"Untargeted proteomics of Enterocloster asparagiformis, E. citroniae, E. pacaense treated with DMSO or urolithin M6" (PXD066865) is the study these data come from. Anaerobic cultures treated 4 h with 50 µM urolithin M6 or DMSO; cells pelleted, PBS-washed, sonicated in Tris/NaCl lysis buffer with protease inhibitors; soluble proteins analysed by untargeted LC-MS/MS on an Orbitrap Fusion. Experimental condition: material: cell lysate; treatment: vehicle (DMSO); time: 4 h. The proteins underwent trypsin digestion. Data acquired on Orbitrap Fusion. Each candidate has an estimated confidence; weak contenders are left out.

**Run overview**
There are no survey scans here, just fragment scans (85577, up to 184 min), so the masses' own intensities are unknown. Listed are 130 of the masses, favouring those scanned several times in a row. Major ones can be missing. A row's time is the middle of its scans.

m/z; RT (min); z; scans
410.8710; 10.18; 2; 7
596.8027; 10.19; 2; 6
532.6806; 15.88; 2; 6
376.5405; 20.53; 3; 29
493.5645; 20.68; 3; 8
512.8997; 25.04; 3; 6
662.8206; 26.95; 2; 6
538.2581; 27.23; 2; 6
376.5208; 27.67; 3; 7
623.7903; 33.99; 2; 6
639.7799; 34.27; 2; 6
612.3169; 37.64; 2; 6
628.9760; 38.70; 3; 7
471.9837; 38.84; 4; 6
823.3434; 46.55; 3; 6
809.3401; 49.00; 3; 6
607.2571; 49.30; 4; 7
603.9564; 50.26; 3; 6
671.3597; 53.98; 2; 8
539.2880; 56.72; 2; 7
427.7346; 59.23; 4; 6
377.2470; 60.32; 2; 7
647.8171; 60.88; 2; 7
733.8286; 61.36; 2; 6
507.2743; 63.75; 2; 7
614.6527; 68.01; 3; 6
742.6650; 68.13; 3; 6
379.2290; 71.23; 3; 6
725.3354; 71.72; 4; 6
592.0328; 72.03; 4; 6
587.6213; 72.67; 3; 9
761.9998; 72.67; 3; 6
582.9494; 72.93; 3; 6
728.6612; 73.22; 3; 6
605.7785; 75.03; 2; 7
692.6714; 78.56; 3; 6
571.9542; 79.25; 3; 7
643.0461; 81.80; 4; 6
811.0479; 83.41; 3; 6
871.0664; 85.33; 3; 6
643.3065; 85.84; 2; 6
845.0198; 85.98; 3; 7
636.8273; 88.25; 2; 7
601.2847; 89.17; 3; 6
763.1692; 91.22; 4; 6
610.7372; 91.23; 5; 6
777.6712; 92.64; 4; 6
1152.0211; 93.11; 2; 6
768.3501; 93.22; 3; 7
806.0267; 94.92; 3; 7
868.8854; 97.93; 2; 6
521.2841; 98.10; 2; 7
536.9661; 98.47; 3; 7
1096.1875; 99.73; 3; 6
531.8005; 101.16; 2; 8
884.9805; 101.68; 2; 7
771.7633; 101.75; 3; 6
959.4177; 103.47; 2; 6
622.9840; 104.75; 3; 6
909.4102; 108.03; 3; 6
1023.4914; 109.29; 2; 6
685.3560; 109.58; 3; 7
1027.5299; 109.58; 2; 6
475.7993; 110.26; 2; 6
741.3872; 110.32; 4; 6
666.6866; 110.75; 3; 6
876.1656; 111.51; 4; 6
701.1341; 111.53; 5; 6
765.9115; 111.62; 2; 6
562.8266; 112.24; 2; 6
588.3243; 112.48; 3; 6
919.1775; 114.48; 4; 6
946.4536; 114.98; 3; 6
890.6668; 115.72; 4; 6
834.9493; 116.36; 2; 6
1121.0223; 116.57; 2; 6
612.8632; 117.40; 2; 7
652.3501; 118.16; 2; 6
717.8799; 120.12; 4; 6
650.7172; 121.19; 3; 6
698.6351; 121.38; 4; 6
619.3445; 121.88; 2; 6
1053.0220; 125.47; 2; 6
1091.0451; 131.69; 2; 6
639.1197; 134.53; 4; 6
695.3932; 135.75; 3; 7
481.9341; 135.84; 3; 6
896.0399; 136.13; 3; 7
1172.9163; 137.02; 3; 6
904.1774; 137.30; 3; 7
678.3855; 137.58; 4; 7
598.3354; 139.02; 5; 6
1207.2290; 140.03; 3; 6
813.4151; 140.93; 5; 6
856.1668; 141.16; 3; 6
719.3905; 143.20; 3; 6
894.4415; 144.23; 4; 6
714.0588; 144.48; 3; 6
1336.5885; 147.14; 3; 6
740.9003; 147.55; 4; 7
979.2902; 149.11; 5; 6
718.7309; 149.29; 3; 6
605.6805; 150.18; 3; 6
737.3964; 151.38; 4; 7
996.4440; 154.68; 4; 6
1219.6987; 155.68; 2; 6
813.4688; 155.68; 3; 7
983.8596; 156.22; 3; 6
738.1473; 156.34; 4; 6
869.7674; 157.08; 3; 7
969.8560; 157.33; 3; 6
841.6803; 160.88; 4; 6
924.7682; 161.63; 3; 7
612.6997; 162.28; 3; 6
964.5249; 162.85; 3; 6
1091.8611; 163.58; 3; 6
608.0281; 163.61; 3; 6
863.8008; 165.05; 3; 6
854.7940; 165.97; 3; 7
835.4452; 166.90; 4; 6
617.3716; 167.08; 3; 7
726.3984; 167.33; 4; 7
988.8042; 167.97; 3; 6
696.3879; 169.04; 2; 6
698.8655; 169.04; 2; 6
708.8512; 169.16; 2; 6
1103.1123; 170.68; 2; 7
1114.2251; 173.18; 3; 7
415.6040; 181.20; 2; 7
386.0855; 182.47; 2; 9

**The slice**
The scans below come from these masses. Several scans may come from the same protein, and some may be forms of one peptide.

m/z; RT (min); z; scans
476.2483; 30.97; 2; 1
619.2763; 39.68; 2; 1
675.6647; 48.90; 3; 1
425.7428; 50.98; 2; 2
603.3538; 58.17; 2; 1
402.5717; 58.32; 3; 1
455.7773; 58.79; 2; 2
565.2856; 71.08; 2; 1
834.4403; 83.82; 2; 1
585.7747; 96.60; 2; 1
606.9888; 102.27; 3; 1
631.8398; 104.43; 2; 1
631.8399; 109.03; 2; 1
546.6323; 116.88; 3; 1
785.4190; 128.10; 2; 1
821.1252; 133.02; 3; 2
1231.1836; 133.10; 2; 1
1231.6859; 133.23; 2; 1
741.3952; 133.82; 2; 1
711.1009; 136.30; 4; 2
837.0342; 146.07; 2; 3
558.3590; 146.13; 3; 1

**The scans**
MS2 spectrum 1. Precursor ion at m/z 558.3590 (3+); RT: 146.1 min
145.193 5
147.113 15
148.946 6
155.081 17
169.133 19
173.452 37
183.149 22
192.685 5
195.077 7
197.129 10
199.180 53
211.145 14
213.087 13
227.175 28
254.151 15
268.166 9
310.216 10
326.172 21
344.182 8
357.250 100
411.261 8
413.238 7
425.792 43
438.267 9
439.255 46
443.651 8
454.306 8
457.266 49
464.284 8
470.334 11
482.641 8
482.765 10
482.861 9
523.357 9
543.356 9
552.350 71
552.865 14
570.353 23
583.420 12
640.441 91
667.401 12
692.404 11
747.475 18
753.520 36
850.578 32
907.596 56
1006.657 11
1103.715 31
Ion assignments:
m/z 147.113: y1
m/z 155.081: int(GP)
m/z 169.133: int(PV-28)
m/z 183.149: int(IP-28)
m/z 197.129: int(PV)
m/z 199.180: a2
m/z 211.145: int(IP)
m/z 227.175: b2
m/z 254.151: int(PVG)
m/z 268.166: int(GPL)
m/z 326.172: int(IET-18)
m/z 344.182: int(IET)
m/z 357.250: y3
m/z 411.261: int(TIPV)
m/z 425.792: y8^2+
m/z 439.255: b4-18
m/z 454.306: y9^2+
m/z 457.266: b4
m/z 464.284: int(PVGPL)
m/z 470.334: y4
m/z 552.350: p-18^3+
m/z 570.353: b5
m/z 583.420: y5
m/z 640.441: y6
m/z 667.401: b6
m/z 753.520: y7
m/z 850.578: y8
m/z 907.596: y9
m/z 1006.657: y10
m/z 1103.715: y11
First choice: IIETIPVGPLGLIPLK (confidence 0.99)

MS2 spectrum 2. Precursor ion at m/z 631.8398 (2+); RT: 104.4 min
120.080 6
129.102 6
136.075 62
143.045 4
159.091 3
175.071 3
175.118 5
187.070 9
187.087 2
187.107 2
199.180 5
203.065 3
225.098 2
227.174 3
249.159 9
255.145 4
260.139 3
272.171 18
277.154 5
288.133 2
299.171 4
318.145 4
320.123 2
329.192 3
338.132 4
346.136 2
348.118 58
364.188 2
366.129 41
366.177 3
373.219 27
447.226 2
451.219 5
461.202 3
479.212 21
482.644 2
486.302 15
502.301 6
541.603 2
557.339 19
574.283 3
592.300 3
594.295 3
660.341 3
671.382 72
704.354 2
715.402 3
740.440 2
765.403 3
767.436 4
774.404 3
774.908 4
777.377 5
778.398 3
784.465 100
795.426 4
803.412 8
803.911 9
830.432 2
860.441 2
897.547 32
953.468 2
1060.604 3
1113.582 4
Ion assignments:
m/z 136.075: immonium Y
m/z 175.071: a2
m/z 175.118: y1
m/z 199.180: int(IL-28)
m/z 203.065: b2
m/z 227.174: int(IL)
m/z 249.159: int(YI-28)
m/z 255.145: y2-17
m/z 272.171: y2
m/z 277.154: int(YI)
m/z 299.171: int(LNA)
m/z 338.132: a3
m/z 348.118: b3-18
m/z 364.188: int(SYI)
m/z 366.129: b3
m/z 373.219: y3
m/z 451.219: a4
m/z 461.202: b4-18
m/z 479.212: b4
m/z 486.302: y4
m/z 557.339: y5
m/z 574.283: b5-18
m/z 592.300: b5
m/z 671.382: y6
m/z 767.436: y7-17
m/z 777.377: b7
m/z 784.465: y7
m/z 897.547: y8
m/z 1060.604: y9
First choice: DSYILNAITPR (confidence 0.50) or DSYIINAITPR (confidence 0.50)
Leucine and isoleucine cannot be told apart here.

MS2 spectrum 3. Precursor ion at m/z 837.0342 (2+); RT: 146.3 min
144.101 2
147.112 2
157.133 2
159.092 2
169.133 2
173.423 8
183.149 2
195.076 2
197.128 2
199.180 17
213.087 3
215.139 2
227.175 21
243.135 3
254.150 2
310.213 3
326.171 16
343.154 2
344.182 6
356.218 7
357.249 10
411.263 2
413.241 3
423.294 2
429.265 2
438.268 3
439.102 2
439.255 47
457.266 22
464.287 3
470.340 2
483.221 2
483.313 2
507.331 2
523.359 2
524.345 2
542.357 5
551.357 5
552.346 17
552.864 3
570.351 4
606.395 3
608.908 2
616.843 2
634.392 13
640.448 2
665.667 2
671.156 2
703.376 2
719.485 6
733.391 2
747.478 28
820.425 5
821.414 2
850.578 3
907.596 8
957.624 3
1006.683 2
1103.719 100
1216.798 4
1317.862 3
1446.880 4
The same neutral mass as scan 1, at another charge and at about the same time. The peaks in common include that scan's b5, y1, y3, y4, y6, y8, y9 and y11.
Ion assignments:
m/z 147.112: y1
m/z 169.133: int(PV-28)
m/z 197.128: int(PV)
m/z 199.180: a2
m/z 215.139: int(TI)
m/z 227.175: b2
m/z 243.135: int(IE)
m/z 254.150: int(PVG)
m/z 310.213: int(IPV)
m/z 326.171: int(IET-18)
m/z 344.182: int(IET)
m/z 356.218: b3
m/z 357.249: y3
m/z 411.263: int(TIPV)
m/z 439.255: b4-18
m/z 457.266: b4
m/z 464.287: int(PVGPL)
m/z 470.340: y4
m/z 542.357: a5
m/z 552.346: b5-18
m/z 570.351: b5
m/z 608.908: y12^2+
m/z 640.448: y6
m/z 850.578: y8
m/z 907.596: y9
m/z 1006.683: y10
m/z 1103.719: y11
m/z 1216.798: y12
m/z 1317.862: y13
m/z 1446.880: y14
First choice: IIETIPVGPLGLIPLK (confidence 0.99)

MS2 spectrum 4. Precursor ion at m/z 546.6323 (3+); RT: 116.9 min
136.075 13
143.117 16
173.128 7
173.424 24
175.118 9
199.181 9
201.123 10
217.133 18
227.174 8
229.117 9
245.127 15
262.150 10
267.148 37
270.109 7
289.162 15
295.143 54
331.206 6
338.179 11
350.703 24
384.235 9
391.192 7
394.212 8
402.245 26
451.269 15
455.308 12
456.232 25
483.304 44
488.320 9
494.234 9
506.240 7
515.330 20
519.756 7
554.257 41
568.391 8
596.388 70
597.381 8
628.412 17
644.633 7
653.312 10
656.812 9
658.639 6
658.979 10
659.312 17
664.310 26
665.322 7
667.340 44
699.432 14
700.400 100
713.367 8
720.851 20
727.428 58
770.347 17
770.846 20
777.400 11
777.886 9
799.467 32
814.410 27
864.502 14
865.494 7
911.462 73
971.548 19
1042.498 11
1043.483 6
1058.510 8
Ion assignments:
m/z 136.075: immonium Y
m/z 175.118: y1
m/z 245.127: y2-17
m/z 262.150: y2
m/z 384.235: b3
m/z 391.192: y3
m/z 455.308: a4
m/z 456.232: y7^2+
m/z 483.304: b4
m/z 554.257: y4
m/z 568.391: a5
m/z 596.388: b5
m/z 667.340: y5
m/z 699.432: a6
m/z 727.428: b6
m/z 814.410: y6
m/z 911.462: y7
m/z 971.548: b8
m/z 1042.498: y8
First choice: RINVIMPFLYESR (confidence 0.99)

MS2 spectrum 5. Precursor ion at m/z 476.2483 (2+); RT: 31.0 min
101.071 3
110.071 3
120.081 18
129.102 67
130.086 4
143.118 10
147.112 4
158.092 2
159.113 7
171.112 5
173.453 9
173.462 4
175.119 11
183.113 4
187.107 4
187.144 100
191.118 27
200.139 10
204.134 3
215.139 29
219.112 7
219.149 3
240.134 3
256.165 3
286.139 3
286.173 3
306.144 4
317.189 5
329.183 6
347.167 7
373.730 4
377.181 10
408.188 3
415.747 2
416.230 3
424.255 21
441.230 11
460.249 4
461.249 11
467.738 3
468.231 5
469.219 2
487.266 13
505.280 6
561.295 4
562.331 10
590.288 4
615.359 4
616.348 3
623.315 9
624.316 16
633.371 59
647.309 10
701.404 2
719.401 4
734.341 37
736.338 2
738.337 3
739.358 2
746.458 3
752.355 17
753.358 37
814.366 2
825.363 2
Ion assignments:
m/z 158.092: y1-17
m/z 175.119: y1
m/z 183.113: b2-17
m/z 200.139: b2
m/z 329.183: b3
m/z 347.167: y3
m/z 460.249: y4
m/z 467.738: p-17^2+
m/z 623.315: y5
m/z 734.341: y6-18
m/z 752.355: y6
First choice: AKEYLGDR (confidence 0.98)

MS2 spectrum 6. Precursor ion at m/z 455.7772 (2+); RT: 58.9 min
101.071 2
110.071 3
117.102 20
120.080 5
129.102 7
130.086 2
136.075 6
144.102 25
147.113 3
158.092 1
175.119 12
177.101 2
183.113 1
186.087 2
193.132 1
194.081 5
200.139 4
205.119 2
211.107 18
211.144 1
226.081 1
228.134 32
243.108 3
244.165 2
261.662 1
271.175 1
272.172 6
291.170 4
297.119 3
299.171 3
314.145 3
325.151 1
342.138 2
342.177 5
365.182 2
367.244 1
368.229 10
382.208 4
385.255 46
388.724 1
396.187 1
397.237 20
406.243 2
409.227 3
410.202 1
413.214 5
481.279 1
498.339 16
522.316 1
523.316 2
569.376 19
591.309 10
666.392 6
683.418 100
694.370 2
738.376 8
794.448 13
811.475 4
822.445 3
Ion assignments:
m/z 101.071: immonium Q
m/z 158.092: y1-17
m/z 175.119: y1
m/z 186.087: int(NA)
m/z 200.139: a2
m/z 211.107: b2-17
m/z 211.144: int(IP)
m/z 228.134: b2
m/z 243.108: int(QN)
m/z 271.175: y2-17
m/z 299.171: int(NAI)
m/z 314.145: int(QNA)
m/z 325.151: b3-17
m/z 342.177: b3
m/z 367.244: y3-18
m/z 368.229: y3-17
m/z 385.255: y3
m/z 396.187: b4-17
m/z 406.243: y7^2+
m/z 413.214: b4
m/z 498.339: y4
m/z 569.376: y5
m/z 666.392: y6-17
m/z 683.418: y6
m/z 794.448: y7-17
m/z 811.475: y7
First choice: VQNAIPLR (confidence 0.99)

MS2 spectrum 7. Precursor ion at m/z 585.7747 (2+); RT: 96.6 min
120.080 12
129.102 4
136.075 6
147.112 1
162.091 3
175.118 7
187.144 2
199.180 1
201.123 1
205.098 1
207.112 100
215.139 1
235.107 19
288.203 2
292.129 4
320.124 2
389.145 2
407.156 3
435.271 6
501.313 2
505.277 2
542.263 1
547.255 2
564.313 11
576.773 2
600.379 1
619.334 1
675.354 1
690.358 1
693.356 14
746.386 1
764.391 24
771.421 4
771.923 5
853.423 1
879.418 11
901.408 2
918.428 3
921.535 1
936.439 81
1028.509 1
Ion assignments:
m/z 120.080: immonium F
m/z 175.118: y1
m/z 205.098: int(FG)
m/z 207.112: a2
m/z 235.107: b2
m/z 288.203: y2
m/z 292.129: b3
m/z 320.124: int(FGD)
m/z 389.145: b4-18
m/z 407.156: b4
m/z 435.271: y3
m/z 542.263: y9^2+
m/z 564.313: y4
m/z 576.773: p-18^2+
m/z 693.356: y5
m/z 746.386: y6-18
m/z 764.391: y6
m/z 879.418: y7
m/z 918.428: y8-18
m/z 936.439: y8
First choice: SFGDAEEFIR (confidence 0.99)

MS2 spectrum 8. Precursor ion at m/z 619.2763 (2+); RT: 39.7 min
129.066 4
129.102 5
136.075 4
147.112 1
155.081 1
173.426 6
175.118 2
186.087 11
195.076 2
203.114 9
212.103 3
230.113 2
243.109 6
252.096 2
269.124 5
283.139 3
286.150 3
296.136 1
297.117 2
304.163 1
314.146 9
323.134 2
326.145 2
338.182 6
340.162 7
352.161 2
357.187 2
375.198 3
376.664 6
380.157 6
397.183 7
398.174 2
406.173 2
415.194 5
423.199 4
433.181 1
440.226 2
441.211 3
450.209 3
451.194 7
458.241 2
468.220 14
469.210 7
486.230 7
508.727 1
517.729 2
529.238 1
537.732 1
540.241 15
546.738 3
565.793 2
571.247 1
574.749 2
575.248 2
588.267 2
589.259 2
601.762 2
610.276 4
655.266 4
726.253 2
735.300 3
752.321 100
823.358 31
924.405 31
Ion assignments:
m/z 129.066: b2
m/z 136.075: immonium Y
m/z 186.087: b3
m/z 212.103: int(QT-18)
m/z 230.113: int(QT)
m/z 243.109: int(GGQ)
m/z 286.150: a4
m/z 296.136: b4-18
m/z 297.117: b4-17
m/z 314.146: b4
m/z 338.182: y2
m/z 376.664: y6^2+
m/z 397.183: b5-18
m/z 415.194: b5
m/z 468.220: b6-18
m/z 486.230: b6
m/z 517.729: y9-18^2+
m/z 540.241: y4
m/z 546.738: y10-17^2+
m/z 571.247: int(PDSDR)
m/z 574.749: y11-18^2+
m/z 575.248: y11-17^2+
m/z 610.276: p-18^2+
m/z 655.266: y5
m/z 735.300: y6-17
m/z 752.321: y6
m/z 823.358: y7
m/z 924.405: y8
First choice: AGGQTAPDSDRY (confidence 0.99)

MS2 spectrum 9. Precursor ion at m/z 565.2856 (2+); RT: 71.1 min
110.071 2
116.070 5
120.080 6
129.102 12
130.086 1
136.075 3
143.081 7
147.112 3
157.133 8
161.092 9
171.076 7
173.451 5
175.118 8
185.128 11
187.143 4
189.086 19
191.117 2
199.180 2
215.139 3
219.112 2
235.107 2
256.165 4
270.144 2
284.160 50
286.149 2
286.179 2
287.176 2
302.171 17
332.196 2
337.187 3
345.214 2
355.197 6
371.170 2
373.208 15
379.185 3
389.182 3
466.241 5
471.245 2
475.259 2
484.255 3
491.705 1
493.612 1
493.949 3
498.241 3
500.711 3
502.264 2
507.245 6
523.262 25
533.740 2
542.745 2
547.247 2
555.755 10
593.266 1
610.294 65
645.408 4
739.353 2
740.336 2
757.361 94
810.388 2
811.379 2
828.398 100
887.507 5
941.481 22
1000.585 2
Ion assignments:
m/z 120.080: immonium F
m/z 136.075: immonium Y
m/z 157.133: int(IA-28)
m/z 161.092: a2
m/z 171.076: b2-18
m/z 175.118: y1
m/z 185.128: int(IA)
m/z 187.143: int(TI-28)
m/z 189.086: b2
m/z 191.117: int(AF-28)
m/z 215.139: int(TI)
m/z 219.112: int(AF)
m/z 235.107: int(FS)
m/z 284.160: b3-18
m/z 286.149: y2-17
m/z 302.171: b3
m/z 332.196: int(IAF)
m/z 345.214: a4
m/z 355.197: b4-18
m/z 373.208: b4
m/z 379.185: y6^2+
m/z 466.241: y3
m/z 471.245: y8^2+
m/z 502.264: b5-18
m/z 523.262: y4
m/z 593.266: y5-17
m/z 610.294: y5
m/z 739.353: y6-18
m/z 740.336: y6-17
m/z 757.361: y6
m/z 810.388: y7-18
m/z 811.379: y7-17
m/z 828.398: y7
m/z 941.481: y8
First choice: STIAFSGYQR (confidence 0.99)

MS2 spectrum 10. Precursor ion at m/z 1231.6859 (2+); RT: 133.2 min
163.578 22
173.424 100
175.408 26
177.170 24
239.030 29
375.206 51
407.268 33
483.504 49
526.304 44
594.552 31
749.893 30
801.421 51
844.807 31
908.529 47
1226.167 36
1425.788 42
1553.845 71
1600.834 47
Ion assignments:
m/z 407.268: y3
m/z 526.304: b5
m/z 908.529: y7
m/z 1425.788: b13
m/z 1553.845: b14
First choice: VQNAIPLRGFETVQPIYQFLK picked at isotope +1 (confidence 0.60)

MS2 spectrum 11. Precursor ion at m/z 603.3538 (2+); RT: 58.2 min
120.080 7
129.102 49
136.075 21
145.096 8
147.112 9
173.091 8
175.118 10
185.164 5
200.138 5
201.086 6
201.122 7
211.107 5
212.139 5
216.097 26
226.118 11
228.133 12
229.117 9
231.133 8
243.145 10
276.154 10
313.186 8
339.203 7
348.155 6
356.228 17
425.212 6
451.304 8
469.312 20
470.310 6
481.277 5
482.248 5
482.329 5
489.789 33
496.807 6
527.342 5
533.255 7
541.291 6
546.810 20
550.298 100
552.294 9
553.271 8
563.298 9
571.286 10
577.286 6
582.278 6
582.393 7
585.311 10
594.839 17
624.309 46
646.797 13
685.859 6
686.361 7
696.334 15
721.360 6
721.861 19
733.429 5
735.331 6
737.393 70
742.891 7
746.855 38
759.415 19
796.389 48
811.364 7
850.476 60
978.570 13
Ion assignments:
m/z 136.075: immonium Y
m/z 200.138: a2
m/z 211.107: b2-17
m/z 228.133: b2
m/z 313.186: int(LAQ)
m/z 339.203: b3-17
m/z 356.228: b3
m/z 425.212: y3
m/z 451.304: b4-18
m/z 469.312: b4
m/z 481.277: y8-17^2+
m/z 489.789: y8^2+
m/z 546.810: y9^2+
m/z 553.271: y4
m/z 582.393: b5
m/z 594.839: p-17^2+
m/z 624.309: y5
m/z 737.393: y6
m/z 850.476: y7
m/z 978.570: y8
First choice: INKLLAQYRS (confidence 0.99)

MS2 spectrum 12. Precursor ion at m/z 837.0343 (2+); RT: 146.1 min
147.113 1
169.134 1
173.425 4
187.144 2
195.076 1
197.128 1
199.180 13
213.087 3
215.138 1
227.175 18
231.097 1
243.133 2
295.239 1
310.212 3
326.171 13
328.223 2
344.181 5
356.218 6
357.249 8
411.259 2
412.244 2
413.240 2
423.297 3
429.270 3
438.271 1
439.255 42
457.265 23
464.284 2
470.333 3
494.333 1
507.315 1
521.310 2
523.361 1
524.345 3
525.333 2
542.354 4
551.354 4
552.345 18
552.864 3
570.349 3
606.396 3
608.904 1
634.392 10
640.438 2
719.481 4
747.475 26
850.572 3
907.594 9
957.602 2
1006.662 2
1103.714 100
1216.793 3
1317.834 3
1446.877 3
Same precursor as scan 3 and at about the same time. Recurring here: scan 3's y6, y8, y9, y10, y11, y12, y12^2+ and y14.
Ion assignments:
m/z 147.113: y1
m/z 169.134: int(PV-28)
m/z 187.144: int(TI-28)
m/z 197.128: int(PV)
m/z 199.180: a2
m/z 213.087: int(ET-18)
m/z 215.138: int(TI)
m/z 227.175: b2
m/z 231.097: int(ET)
m/z 243.133: int(IE)
m/z 310.212: int(IPV)
m/z 326.171: int(IET-18)
m/z 328.223: a3
m/z 344.181: int(IET)
m/z 356.218: b3
m/z 357.249: y3
m/z 411.259: int(TIPV)
m/z 429.270: a4
m/z 439.255: b4-18
m/z 457.265: b4
m/z 464.284: int(PVGPL)
m/z 470.333: y4
m/z 494.333: int(PLGLI)
m/z 521.310: int(PVGPLG)
m/z 542.354: a5
m/z 570.349: b5
m/z 608.904: y12^2+
m/z 640.438: y6
m/z 850.572: y8
m/z 907.594: y9
m/z 1006.662: y10
m/z 1103.714: y11
m/z 1216.793: y12
m/z 1446.877: y14
First choice: IIETIPVGPLGLIPLK (confidence 0.99)

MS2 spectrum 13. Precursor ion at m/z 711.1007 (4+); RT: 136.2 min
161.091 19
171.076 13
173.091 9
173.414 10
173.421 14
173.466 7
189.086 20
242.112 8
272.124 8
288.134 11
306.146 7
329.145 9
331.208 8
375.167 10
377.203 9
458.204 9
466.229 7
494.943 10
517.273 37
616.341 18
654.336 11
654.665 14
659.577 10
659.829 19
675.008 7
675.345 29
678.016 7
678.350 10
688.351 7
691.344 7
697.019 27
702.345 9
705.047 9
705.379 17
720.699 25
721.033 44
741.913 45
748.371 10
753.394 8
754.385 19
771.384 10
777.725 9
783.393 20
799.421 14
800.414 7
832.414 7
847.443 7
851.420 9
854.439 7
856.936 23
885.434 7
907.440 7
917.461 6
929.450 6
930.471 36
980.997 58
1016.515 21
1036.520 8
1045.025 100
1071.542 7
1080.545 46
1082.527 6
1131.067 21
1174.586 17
Ion assignments:
m/z 161.091: a2
m/z 171.076: b2-18
m/z 173.091: int(TA)
m/z 189.086: b2
m/z 272.124: b3-18
m/z 288.134: int(TGF-18)
m/z 306.146: int(TGF)
m/z 329.145: b4-18
m/z 331.208: y3
m/z 377.203: y7^2+
m/z 494.943: y13^3+
m/z 517.273: y5
m/z 616.341: y6
m/z 654.336: y17^3+
m/z 654.665: y17^3+ 13C
m/z 678.016: y18^3+
m/z 678.350: y18^3+ 13C
m/z 697.019: y19^3+
m/z 720.699: y20^3+
m/z 721.033: y20^3+ 13C
m/z 741.913: y13^2+
m/z 753.394: y7
m/z 754.385: y21^3+
m/z 783.393: y22^3+
m/z 799.421: y14^2+
m/z 832.414: y23^3+
m/z 851.420: y24^3+
m/z 856.936: y15^2+
m/z 930.471: y16^2+
m/z 980.997: y17^2+
m/z 1016.515: y18^2+
m/z 1036.520: y19-17^2+
m/z 1045.025: y19^2+
m/z 1071.542: y20-18^2+
m/z 1080.545: y20^2+
m/z 1082.527: y10-18
m/z 1131.067: y21^2+
m/z 1174.586: y22^2+
First choice: TSTGFSTAGATFDDIRLFAEHVGEGVR (confidence 0.99)

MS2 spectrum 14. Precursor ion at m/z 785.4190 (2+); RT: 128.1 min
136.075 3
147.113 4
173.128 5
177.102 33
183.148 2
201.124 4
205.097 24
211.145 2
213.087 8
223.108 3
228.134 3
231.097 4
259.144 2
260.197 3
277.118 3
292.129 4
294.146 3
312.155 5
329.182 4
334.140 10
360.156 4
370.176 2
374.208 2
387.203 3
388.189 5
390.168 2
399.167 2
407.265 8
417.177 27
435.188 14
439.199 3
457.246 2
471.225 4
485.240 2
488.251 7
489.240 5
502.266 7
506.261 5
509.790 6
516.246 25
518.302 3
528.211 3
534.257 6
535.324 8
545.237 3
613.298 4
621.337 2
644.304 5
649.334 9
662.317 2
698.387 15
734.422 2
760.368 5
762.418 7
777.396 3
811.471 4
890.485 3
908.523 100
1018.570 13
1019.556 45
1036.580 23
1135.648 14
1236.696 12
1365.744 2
Ion assignments:
m/z 136.075: immonium Y
m/z 147.113: y1
m/z 173.128: int(TV-28)
m/z 177.102: a2
m/z 183.148: int(PI-28)
m/z 201.124: int(TV)
m/z 205.097: b2
m/z 211.145: int(PI)
m/z 213.087: int(ET-18)
m/z 228.134: int(VQ)
m/z 231.097: int(ET)
m/z 260.197: y2
m/z 277.118: int(FE)
m/z 292.129: int(YQ)
m/z 329.182: int(TVQ)
m/z 334.140: b3
m/z 374.208: int(PIY)
m/z 407.265: y3
m/z 417.177: b4-18
m/z 435.188: b4
m/z 439.199: int(YQF)
m/z 502.266: int(QPIY)
m/z 506.261: a5
m/z 516.246: b5-18
m/z 518.302: y4-17
m/z 534.257: b5
m/z 535.324: y4
m/z 644.304: b6-18
m/z 649.334: int(PIYQF)
m/z 662.317: b6
m/z 698.387: y5
m/z 762.418: int(PIYQFL)
m/z 811.471: y6
m/z 908.523: y7
m/z 1019.556: y8-17
m/z 1036.580: y8
m/z 1135.648: y9
m/z 1236.696: y10
m/z 1365.744: y11
First choice: GFETVQPIYQFLK (confidence 0.99)

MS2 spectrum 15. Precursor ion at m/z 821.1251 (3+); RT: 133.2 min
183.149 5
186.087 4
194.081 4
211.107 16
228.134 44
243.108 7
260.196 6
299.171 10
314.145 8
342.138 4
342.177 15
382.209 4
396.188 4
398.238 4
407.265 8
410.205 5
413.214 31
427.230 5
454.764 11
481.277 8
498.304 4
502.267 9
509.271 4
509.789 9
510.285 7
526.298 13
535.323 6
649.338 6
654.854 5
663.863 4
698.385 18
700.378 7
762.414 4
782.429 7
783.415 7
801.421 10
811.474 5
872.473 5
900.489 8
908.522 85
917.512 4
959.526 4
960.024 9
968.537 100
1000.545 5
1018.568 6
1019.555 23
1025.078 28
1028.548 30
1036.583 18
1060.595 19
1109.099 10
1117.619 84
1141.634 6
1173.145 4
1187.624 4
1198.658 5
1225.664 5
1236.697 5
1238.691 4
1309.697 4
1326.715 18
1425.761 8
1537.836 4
Against scan 14, this peptide measures about 891.53 Da heavier. Shared peaks include that scan's y2, y3, y4, y5, y6, y7, y8 and y10. Shifted by that mass: that scan's b3 to 1225.664 (b11 here), b4 to 1326.715 (b12 here).
Ion assignments:
m/z 186.087: int(NA)
m/z 211.107: b2-17
m/z 228.134: b2
m/z 243.108: int(QN)
m/z 260.196: y2
m/z 299.171: int(NAI)
m/z 314.145: int(QNA)
m/z 342.177: b3
m/z 396.188: b4-17
m/z 407.265: y3
m/z 413.214: b4
m/z 427.230: int(QNAI)
m/z 454.764: y7^2+
m/z 498.304: a5
m/z 502.267: int(QPIY)
m/z 509.271: b5-17
m/z 510.285: y8-17^2+
m/z 526.298: b5
m/z 535.323: y4
m/z 649.338: int(PIYQF)
m/z 654.854: b12-18^2+
m/z 663.863: b12^2+
m/z 698.385: y5
m/z 700.378: int(PLRGFE)
m/z 762.414: int(PIYQFL)
m/z 811.474: y6
m/z 908.522: y7
m/z 959.526: y16-18^2+
m/z 960.024: y16-17^2+
m/z 968.537: y16^2+
m/z 1019.555: y8-17
m/z 1025.078: y17^2+
m/z 1036.583: y8
m/z 1060.595: y18^2+
m/z 1109.099: y19-17^2+
m/z 1117.619: y19^2+
m/z 1173.145: y20-17^2+
m/z 1225.664: b11
m/z 1236.697: y10
m/z 1309.697: b12-17
m/z 1326.715: b12
First choice: VQNAIPLRGFETVQPIYQFLK (confidence 0.99)

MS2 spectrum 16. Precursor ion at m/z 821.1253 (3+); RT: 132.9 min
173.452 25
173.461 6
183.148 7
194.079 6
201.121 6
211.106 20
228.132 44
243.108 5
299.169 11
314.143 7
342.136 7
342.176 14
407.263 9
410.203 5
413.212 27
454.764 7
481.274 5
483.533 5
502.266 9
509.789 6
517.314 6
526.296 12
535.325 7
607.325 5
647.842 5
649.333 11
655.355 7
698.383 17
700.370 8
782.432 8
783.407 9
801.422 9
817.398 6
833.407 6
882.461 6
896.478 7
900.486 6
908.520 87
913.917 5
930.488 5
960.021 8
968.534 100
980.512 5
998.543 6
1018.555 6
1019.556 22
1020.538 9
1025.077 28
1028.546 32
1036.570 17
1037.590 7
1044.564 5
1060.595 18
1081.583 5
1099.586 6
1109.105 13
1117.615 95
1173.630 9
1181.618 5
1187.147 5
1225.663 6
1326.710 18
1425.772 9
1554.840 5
The same precursor as scan 15 and at about the same time. Shared peaks include that scan's y5, y7, y7^2+, y8, y16^2+, y17^2+, y18^2+ and y19^2+.
Ion assignments:
m/z 201.121: int(TV)
m/z 211.106: b2-17
m/z 228.132: b2
m/z 243.108: int(QN)
m/z 299.169: int(NAI)
m/z 314.143: int(QNA)
m/z 342.176: b3
m/z 407.263: y3
m/z 413.212: b4
m/z 454.764: y7^2+
m/z 502.266: int(QPIY)
m/z 517.314: y4-18
m/z 526.296: b5
m/z 535.325: y4
m/z 649.333: int(PIYQF)
m/z 698.383: y5
m/z 700.370: int(PLRGFE)
m/z 908.520: y7
m/z 960.021: y16-17^2+
m/z 968.534: y16^2+
m/z 1019.556: y8-17
m/z 1025.077: y17^2+
m/z 1036.570: y8
m/z 1060.595: y18^2+
m/z 1109.105: y19-17^2+
m/z 1117.615: y19^2+
m/z 1225.663: b11
m/z 1326.710: b12
m/z 1425.772: b13
First choice: VQNAIPLRGFETVQPIYQFLK (confidence 0.99)

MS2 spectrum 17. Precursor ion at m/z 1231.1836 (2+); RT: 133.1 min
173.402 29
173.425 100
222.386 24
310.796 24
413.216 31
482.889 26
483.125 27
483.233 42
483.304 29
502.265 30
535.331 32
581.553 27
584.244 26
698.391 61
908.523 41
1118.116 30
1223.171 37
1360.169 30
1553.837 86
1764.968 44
The same neutral mass as scan 15, at another charge and at about the same time. The peaks in common include that scan's b4, y4, y5 and y7.
Ion assignments:
m/z 413.216: b4
m/z 502.265: int(QPIY)
m/z 535.331: y4
m/z 698.391: y5
m/z 908.523: y7
m/z 1553.837: b14
First choice: VQNAIPLRGFETVQPIYQFLK (confidence 0.60)

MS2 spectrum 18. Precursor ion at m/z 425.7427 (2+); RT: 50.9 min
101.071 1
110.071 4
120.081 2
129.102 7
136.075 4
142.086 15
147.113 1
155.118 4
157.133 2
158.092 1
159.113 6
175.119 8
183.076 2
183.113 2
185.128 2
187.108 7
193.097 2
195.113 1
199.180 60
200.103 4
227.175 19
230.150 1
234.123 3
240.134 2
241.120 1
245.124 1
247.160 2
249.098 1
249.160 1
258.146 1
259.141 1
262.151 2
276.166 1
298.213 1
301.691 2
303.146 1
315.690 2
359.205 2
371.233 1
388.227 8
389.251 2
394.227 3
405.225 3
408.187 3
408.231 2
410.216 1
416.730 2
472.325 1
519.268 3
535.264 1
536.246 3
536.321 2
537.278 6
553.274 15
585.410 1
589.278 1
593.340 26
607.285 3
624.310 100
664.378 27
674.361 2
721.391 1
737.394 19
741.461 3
Ion assignments:
m/z 101.071: immonium Q
m/z 136.075: immonium Y
m/z 157.133: int(LA-28)
m/z 185.128: int(LA)
m/z 199.180: a2
m/z 200.103: int(AQ)
m/z 227.175: b2
m/z 245.124: y2-17
m/z 262.151: y2
m/z 298.213: b3
m/z 408.187: y3-17
m/z 519.268: int(AQYR)
m/z 535.264: y4-18
m/z 536.246: y4-17
m/z 553.274: y4
m/z 607.285: y5-17
m/z 624.310: y5
m/z 737.394: y6
First choice: LLAQYRS (confidence 0.50)

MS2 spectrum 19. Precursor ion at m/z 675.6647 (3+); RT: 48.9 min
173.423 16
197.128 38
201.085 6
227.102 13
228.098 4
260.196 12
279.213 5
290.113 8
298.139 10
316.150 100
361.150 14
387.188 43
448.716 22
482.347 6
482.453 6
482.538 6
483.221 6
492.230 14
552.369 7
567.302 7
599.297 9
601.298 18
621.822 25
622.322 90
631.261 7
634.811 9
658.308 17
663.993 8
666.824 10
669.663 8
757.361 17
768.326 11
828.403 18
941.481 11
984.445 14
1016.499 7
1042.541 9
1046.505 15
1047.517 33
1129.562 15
Compared with scan 9, the neutral mass is about 895.42 Da heavier. The peaks in common include scan 9's y6, y7 and y8.
Ion assignments:
m/z 448.716: b7^2+
m/z 483.221: b8-18^2+
m/z 492.230: b8^2+
m/z 599.297: b10^2+
m/z 631.261: b5
m/z 634.811: b11^2+
m/z 669.663: p-18^3+
m/z 757.361: y6
m/z 768.326: b6
m/z 828.403: y7
m/z 941.481: y8
m/z 1042.541: y9
m/z 1129.562: y10
First choice: ERESEHKSTIAFSGYQR (confidence 0.90)

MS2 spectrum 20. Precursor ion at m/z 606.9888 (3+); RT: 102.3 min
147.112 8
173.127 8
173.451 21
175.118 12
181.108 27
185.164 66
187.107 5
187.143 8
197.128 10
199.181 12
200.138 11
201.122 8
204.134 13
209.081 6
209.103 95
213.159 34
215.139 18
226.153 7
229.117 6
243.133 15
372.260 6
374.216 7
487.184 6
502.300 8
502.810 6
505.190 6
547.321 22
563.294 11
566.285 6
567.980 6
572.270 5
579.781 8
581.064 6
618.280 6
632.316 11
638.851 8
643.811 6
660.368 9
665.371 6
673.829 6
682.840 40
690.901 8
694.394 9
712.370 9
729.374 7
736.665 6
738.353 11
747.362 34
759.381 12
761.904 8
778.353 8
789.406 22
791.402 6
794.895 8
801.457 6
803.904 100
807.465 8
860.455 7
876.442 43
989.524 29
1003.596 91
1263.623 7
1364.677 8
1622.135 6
Ion assignments:
m/z 173.127: int(LS-28)
m/z 175.118: y1
m/z 185.164: a2
m/z 201.122: int(LS)
m/z 213.159: b2
m/z 215.139: int(IE-28)
m/z 243.133: int(IE)
m/z 632.316: y10^2+
m/z 660.368: y5
m/z 673.829: y11-18^2+
m/z 682.840: y11^2+
m/z 738.353: y12-18^2+
m/z 747.362: y12^2+
m/z 789.406: y6
m/z 794.895: y13-18^2+
m/z 803.904: y13^2+
m/z 860.455: y14^2+
m/z 876.442: y7
m/z 989.524: y8
m/z 1263.623: y10
m/z 1364.677: y11
First choice: VIIETC[+58.0055]LLSEEEKVR (confidence 0.90)

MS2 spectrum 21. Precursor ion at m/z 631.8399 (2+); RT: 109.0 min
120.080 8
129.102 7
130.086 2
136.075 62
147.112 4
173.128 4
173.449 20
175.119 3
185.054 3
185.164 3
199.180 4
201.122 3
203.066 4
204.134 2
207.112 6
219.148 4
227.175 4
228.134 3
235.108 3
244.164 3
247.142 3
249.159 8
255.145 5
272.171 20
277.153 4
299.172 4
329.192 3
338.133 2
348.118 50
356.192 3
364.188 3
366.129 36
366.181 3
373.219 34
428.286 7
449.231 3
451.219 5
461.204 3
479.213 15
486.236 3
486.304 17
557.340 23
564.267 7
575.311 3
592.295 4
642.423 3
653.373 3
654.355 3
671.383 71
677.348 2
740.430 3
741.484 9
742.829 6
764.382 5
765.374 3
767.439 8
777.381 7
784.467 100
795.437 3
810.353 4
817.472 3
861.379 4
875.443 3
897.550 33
Ion assignments:
m/z 136.075: immonium Y
m/z 175.119: y1
m/z 185.054: b2-18
m/z 199.180: int(IL-28)
m/z 203.066: b2
m/z 227.175: int(IL)
m/z 228.134: int(LN)
m/z 249.159: int(YI-28)
m/z 255.145: y2-17
m/z 272.171: y2
m/z 277.153: int(YI)
m/z 299.172: int(LNA)
m/z 338.133: a3
m/z 348.118: b3-18
m/z 356.192: y3-17
m/z 364.188: int(SYI)
m/z 366.129: b3
m/z 373.219: y3
m/z 451.219: a4
m/z 461.204: b4-18
m/z 479.213: b4
m/z 486.304: y4
m/z 557.340: y5
m/z 592.295: b5
m/z 653.373: y6-18
m/z 654.355: y6-17
m/z 671.383: y6
m/z 767.439: y7-17
m/z 777.381: b7
m/z 784.467: y7
m/z 897.550: y8
First choice: DSYILNAITPR (confidence 0.50) or DSYIINAITPR (confidence 0.50)
Leucine and isoleucine cannot be told apart here.

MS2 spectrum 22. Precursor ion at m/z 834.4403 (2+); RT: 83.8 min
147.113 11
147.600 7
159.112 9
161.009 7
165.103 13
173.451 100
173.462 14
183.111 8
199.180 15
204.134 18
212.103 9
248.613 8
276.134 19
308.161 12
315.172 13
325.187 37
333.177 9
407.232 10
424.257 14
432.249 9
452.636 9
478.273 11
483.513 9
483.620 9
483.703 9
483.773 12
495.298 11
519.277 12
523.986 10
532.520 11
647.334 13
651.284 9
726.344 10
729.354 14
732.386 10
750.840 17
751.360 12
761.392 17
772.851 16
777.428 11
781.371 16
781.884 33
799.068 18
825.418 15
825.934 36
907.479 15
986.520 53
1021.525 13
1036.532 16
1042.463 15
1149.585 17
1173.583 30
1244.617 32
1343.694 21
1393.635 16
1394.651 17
Ion assignments:
m/z 147.113: y1
m/z 204.134: y2
m/z 212.103: b2
m/z 308.161: b3-17
m/z 325.187: b3
m/z 333.177: y3
m/z 407.232: b4-17
m/z 424.257: b4
m/z 432.249: y4
m/z 478.273: b5-17
m/z 495.298: b5
m/z 519.277: y5
m/z 647.334: y7
m/z 761.392: b7
m/z 777.428: y15^2+
m/z 825.934: p-17^2+
m/z 907.479: y9
m/z 1036.532: y10
m/z 1173.583: y11
m/z 1244.617: y12
m/z 1343.694: y13
First choice: NPIVAHEFLGASVEGK (confidence 0.99)

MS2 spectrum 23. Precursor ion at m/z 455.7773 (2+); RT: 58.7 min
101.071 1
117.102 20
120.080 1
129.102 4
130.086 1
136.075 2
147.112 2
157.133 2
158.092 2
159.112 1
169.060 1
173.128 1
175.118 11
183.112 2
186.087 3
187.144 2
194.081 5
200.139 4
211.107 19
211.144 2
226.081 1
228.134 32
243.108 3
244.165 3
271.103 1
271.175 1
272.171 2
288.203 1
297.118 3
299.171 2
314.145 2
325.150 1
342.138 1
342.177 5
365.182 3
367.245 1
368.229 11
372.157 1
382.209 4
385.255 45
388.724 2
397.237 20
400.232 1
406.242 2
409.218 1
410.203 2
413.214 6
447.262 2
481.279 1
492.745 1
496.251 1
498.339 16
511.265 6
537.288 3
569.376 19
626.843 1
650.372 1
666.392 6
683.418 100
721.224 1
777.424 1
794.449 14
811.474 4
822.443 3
Same precursor as scan 6 and at about the same time. Recurring here: scan 6's b4, y1, y3, y4, y5, y6, y7 and y7^2+.
Ion assignments:
m/z 101.071: immonium Q
m/z 158.092: y1-17
m/z 175.118: y1
m/z 186.087: int(NA)
m/z 200.139: a2
m/z 211.107: b2-17
m/z 211.144: int(IP)
m/z 228.134: b2
m/z 243.108: int(QN)
m/z 271.175: y2-17
m/z 288.203: y2
m/z 299.171: int(NAI)
m/z 314.145: int(QNA)
m/z 325.150: b3-17
m/z 342.177: b3
m/z 367.245: y3-18
m/z 368.229: y3-17
m/z 385.255: y3
m/z 406.242: y7^2+
m/z 413.214: b4
m/z 447.262: p-17^2+
m/z 498.339: y4
m/z 569.376: y5
m/z 666.392: y6-17
m/z 683.418: y6
m/z 794.449: y7-17
m/z 811.474: y7
First choice: VQNAIPLR (confidence 0.99)

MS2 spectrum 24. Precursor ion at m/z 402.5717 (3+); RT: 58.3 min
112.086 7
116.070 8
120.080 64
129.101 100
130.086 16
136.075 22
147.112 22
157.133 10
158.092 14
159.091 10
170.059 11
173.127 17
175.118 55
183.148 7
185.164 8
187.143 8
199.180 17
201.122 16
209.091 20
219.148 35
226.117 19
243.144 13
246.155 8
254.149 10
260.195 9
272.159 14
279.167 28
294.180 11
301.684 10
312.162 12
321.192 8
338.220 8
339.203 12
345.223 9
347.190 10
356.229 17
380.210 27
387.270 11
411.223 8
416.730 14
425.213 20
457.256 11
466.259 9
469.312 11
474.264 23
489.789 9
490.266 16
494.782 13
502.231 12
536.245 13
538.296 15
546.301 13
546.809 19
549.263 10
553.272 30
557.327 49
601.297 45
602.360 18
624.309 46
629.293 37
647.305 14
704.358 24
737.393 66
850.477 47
Same neutral mass as scan 11, in a different charge state and at about the same time. Recurring here: that scan's b4, y3, y4, y5, y6, y7, y8^2+ and y9^2+.
Ion assignments:
m/z 112.086: immonium R-17
m/z 136.075: immonium Y
m/z 338.220: b3-18
m/z 339.203: b3-17
m/z 356.229: b3
m/z 425.213: y3
m/z 469.312: b4
m/z 489.789: y8^2+
m/z 536.245: y4-17
m/z 538.296: y9-17^2+
m/z 546.809: y9^2+
m/z 553.272: y4
m/z 624.309: y5
m/z 737.393: y6
m/z 850.477: y7
First choice: INKLLAQYRS (confidence 0.99)

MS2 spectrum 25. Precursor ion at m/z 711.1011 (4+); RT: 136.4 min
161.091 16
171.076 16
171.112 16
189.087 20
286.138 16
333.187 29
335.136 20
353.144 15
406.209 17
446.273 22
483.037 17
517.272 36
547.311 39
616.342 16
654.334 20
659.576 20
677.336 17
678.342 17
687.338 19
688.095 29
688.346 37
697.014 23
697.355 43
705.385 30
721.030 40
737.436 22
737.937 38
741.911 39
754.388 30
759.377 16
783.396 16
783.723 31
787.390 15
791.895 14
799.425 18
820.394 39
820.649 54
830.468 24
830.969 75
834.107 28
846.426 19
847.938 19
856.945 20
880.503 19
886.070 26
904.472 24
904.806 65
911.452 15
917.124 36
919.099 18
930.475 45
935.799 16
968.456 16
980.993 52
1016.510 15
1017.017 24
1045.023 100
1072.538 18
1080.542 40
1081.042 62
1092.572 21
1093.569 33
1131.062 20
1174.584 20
The same precursor as scan 13 and at about the same time. Shared peaks include that scan's y18^2+, y19^2+, y19^3+, y20^2+, y21^2+, y21^3+, y22^2+ and y22^3+.
Ion assignments:
m/z 161.091: a2
m/z 171.076: b2-18
m/z 189.087: b2
m/z 286.138: int(VGE)
m/z 517.272: y5
m/z 616.342: y6
m/z 654.334: y17^3+
m/z 697.014: y19^3+
m/z 741.911: y13^2+
m/z 754.388: y21^3+
m/z 783.396: y22^3+
m/z 799.425: y14^2+
m/z 847.938: y15-18^2+
m/z 856.945: y15^2+
m/z 930.475: y16^2+
m/z 980.993: y17^2+
m/z 1016.510: y18^2+
m/z 1017.017: y18^2+ 13C
m/z 1045.023: y19^2+
m/z 1080.542: y20^2+
m/z 1081.042: y20^2+ 13C
m/z 1131.062: y21^2+
m/z 1174.584: y22^2+
First choice: TSTGFSTAGATFDDIRLFAEHVGEGVR (confidence 0.99)

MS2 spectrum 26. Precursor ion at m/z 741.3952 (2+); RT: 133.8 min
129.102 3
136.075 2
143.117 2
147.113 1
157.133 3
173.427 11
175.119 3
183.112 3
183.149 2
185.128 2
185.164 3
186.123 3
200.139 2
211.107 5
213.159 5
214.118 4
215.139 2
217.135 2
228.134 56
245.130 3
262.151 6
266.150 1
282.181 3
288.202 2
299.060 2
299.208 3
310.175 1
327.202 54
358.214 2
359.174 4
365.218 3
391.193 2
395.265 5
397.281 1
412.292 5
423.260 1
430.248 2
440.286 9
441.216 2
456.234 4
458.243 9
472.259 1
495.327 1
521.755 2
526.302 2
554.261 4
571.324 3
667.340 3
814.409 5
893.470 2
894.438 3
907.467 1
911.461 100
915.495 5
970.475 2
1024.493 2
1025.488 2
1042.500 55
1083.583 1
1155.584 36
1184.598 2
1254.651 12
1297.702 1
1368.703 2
Relative to scan 4, the neutral mass is about 156.10 Da lighter. Shared peaks include scan 4's y2, y3, y4, y5, y6, y7, y7^2+ and y8. Moved by the same mass: scan 4's b3 to 228.134 (b2 here), b4 to 327.202 (b3 here), b5 to 440.286 (b4 here), b6 to 571.324 (b5 here).
Ion assignments:
m/z 136.075: immonium Y
m/z 175.119: y1
m/z 185.164: int(VI-28)
m/z 186.123: int(NV-28)
m/z 200.139: a2
m/z 211.107: b2-17
m/z 213.159: int(VI)
m/z 214.118: int(NV)
m/z 217.135: int(IM-28)
m/z 228.134: b2
m/z 245.130: int(IM)
m/z 262.151: y2
m/z 299.208: a3
m/z 310.175: b3-17
m/z 327.202: b3
m/z 358.214: int(PFL)
m/z 391.193: y3
m/z 412.292: a4
m/z 423.260: b4-17
m/z 440.286: b4
m/z 456.234: y7^2+
m/z 458.243: int(NVIM)
m/z 521.755: y8^2+
m/z 554.261: y4
m/z 571.324: b5
m/z 667.340: y5
m/z 814.409: y6
m/z 894.438: y7-17
m/z 911.461: y7
m/z 1024.493: y8-18
m/z 1042.500: y8
m/z 1155.584: y9
m/z 1254.651: y10
m/z 1368.703: y11
First choice: INVIMPFLYESR (confidence 0.99)

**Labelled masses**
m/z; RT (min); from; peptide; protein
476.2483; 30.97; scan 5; AKEYLGDR; deoC
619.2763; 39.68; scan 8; AGGQTAPDSDRY; deoC
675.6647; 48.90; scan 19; ERESEHKSTIAFSGYQR; ribose-phosphate diphosphokinase (A0ABV1D8F7)
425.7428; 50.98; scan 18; LLAQYRS (only a guess); ribose-phosphate diphosphokinase (A0ABV1D8F7), if the peptide is right
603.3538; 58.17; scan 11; INKLLAQYRS; ribose-phosphate diphosphokinase (A0ABV1D8F7)
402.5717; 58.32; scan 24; INKLLAQYRS; ribose-phosphate diphosphokinase (A0ABV1D8F7)
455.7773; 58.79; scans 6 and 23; VQNAIPLR; ribose-phosphate diphosphokinase (A0ABV1D8F7)
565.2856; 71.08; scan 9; STIAFSGYQR; ribose-phosphate diphosphokinase (A0ABV1D8F7)
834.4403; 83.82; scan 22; NPIVAHEFLGASVEGK; ribose-phosphate diphosphokinase (A0ABV1D8F7)
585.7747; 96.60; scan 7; SFGDAEEFIR; deoC
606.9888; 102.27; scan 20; VIIETC[+58.0055]LLSEEEKVR; deoC
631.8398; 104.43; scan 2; DSYILNAITPR (I or L uncertain); ribose-phosphate diphosphokinase (A0ABV1D8F7)
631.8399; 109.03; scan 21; DSYILNAITPR (I or L uncertain); ribose-phosphate diphosphokinase (A0ABV1D8F7)
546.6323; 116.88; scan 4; RINVIMPFLYESR; ribose-phosphate diphosphokinase (A0ABV1D8F7)
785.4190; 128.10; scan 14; GFETVQPIYQFLK; ribose-phosphate diphosphokinase (A0ABV1D8F7)
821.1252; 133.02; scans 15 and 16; VQNAIPLRGFETVQPIYQFLK; ribose-phosphate diphosphokinase (A0ABV1D8F7)
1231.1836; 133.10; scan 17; VQNAIPLRGFETVQPIYQFLK (uncertain); ribose-phosphate diphosphokinase (A0ABV1D8F7), if the peptide is right
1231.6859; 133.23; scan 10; VQNAIPLRGFETVQPIYQFLK picked at isotope +1 (uncertain); ribose-phosphate diphosphokinase (A0ABV1D8F7), if the peptide is right
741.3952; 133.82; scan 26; INVIMPFLYESR; ribose-phosphate diphosphokinase (A0ABV1D8F7)
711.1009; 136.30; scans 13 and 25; TSTGFSTAGATFDDIRLFAEHVGEGVR; deoC
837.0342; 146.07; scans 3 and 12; IIETIPVGPLGLIPLK; ribose-phosphate diphosphokinase (A0ABV1D8F7)
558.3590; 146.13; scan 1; IIETIPVGPLGLIPLK; ribose-phosphate diphosphokinase (A0ABV1D8F7)

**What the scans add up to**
- Scans 1, 2, 3, 4, 6, 9, 11, 12, 14, 15, 16, 19, 21, 22, 23, 24 and 26: 11 peptides of ribose-phosphate diphosphokinase (WMQ36_16990, A0ABV1D8F7, Enterocloster hominis). These scans cover residues 7-22, 41-68, 131-143, 180-200, 257-272 and 380-389 of its 389 residues. Scans 10, 17 and 18 may belong here too.
- Scans 5, 7, 8, 13, 20 and 25: 5 peptides of Deoxyribose-phosphate aldolase (deoC, C0D4T2, [Clostridium] asparagiforme). These scans cover residues 49-56, 125-139, 154-180, 189-198 and 218-229 of its 229 residues.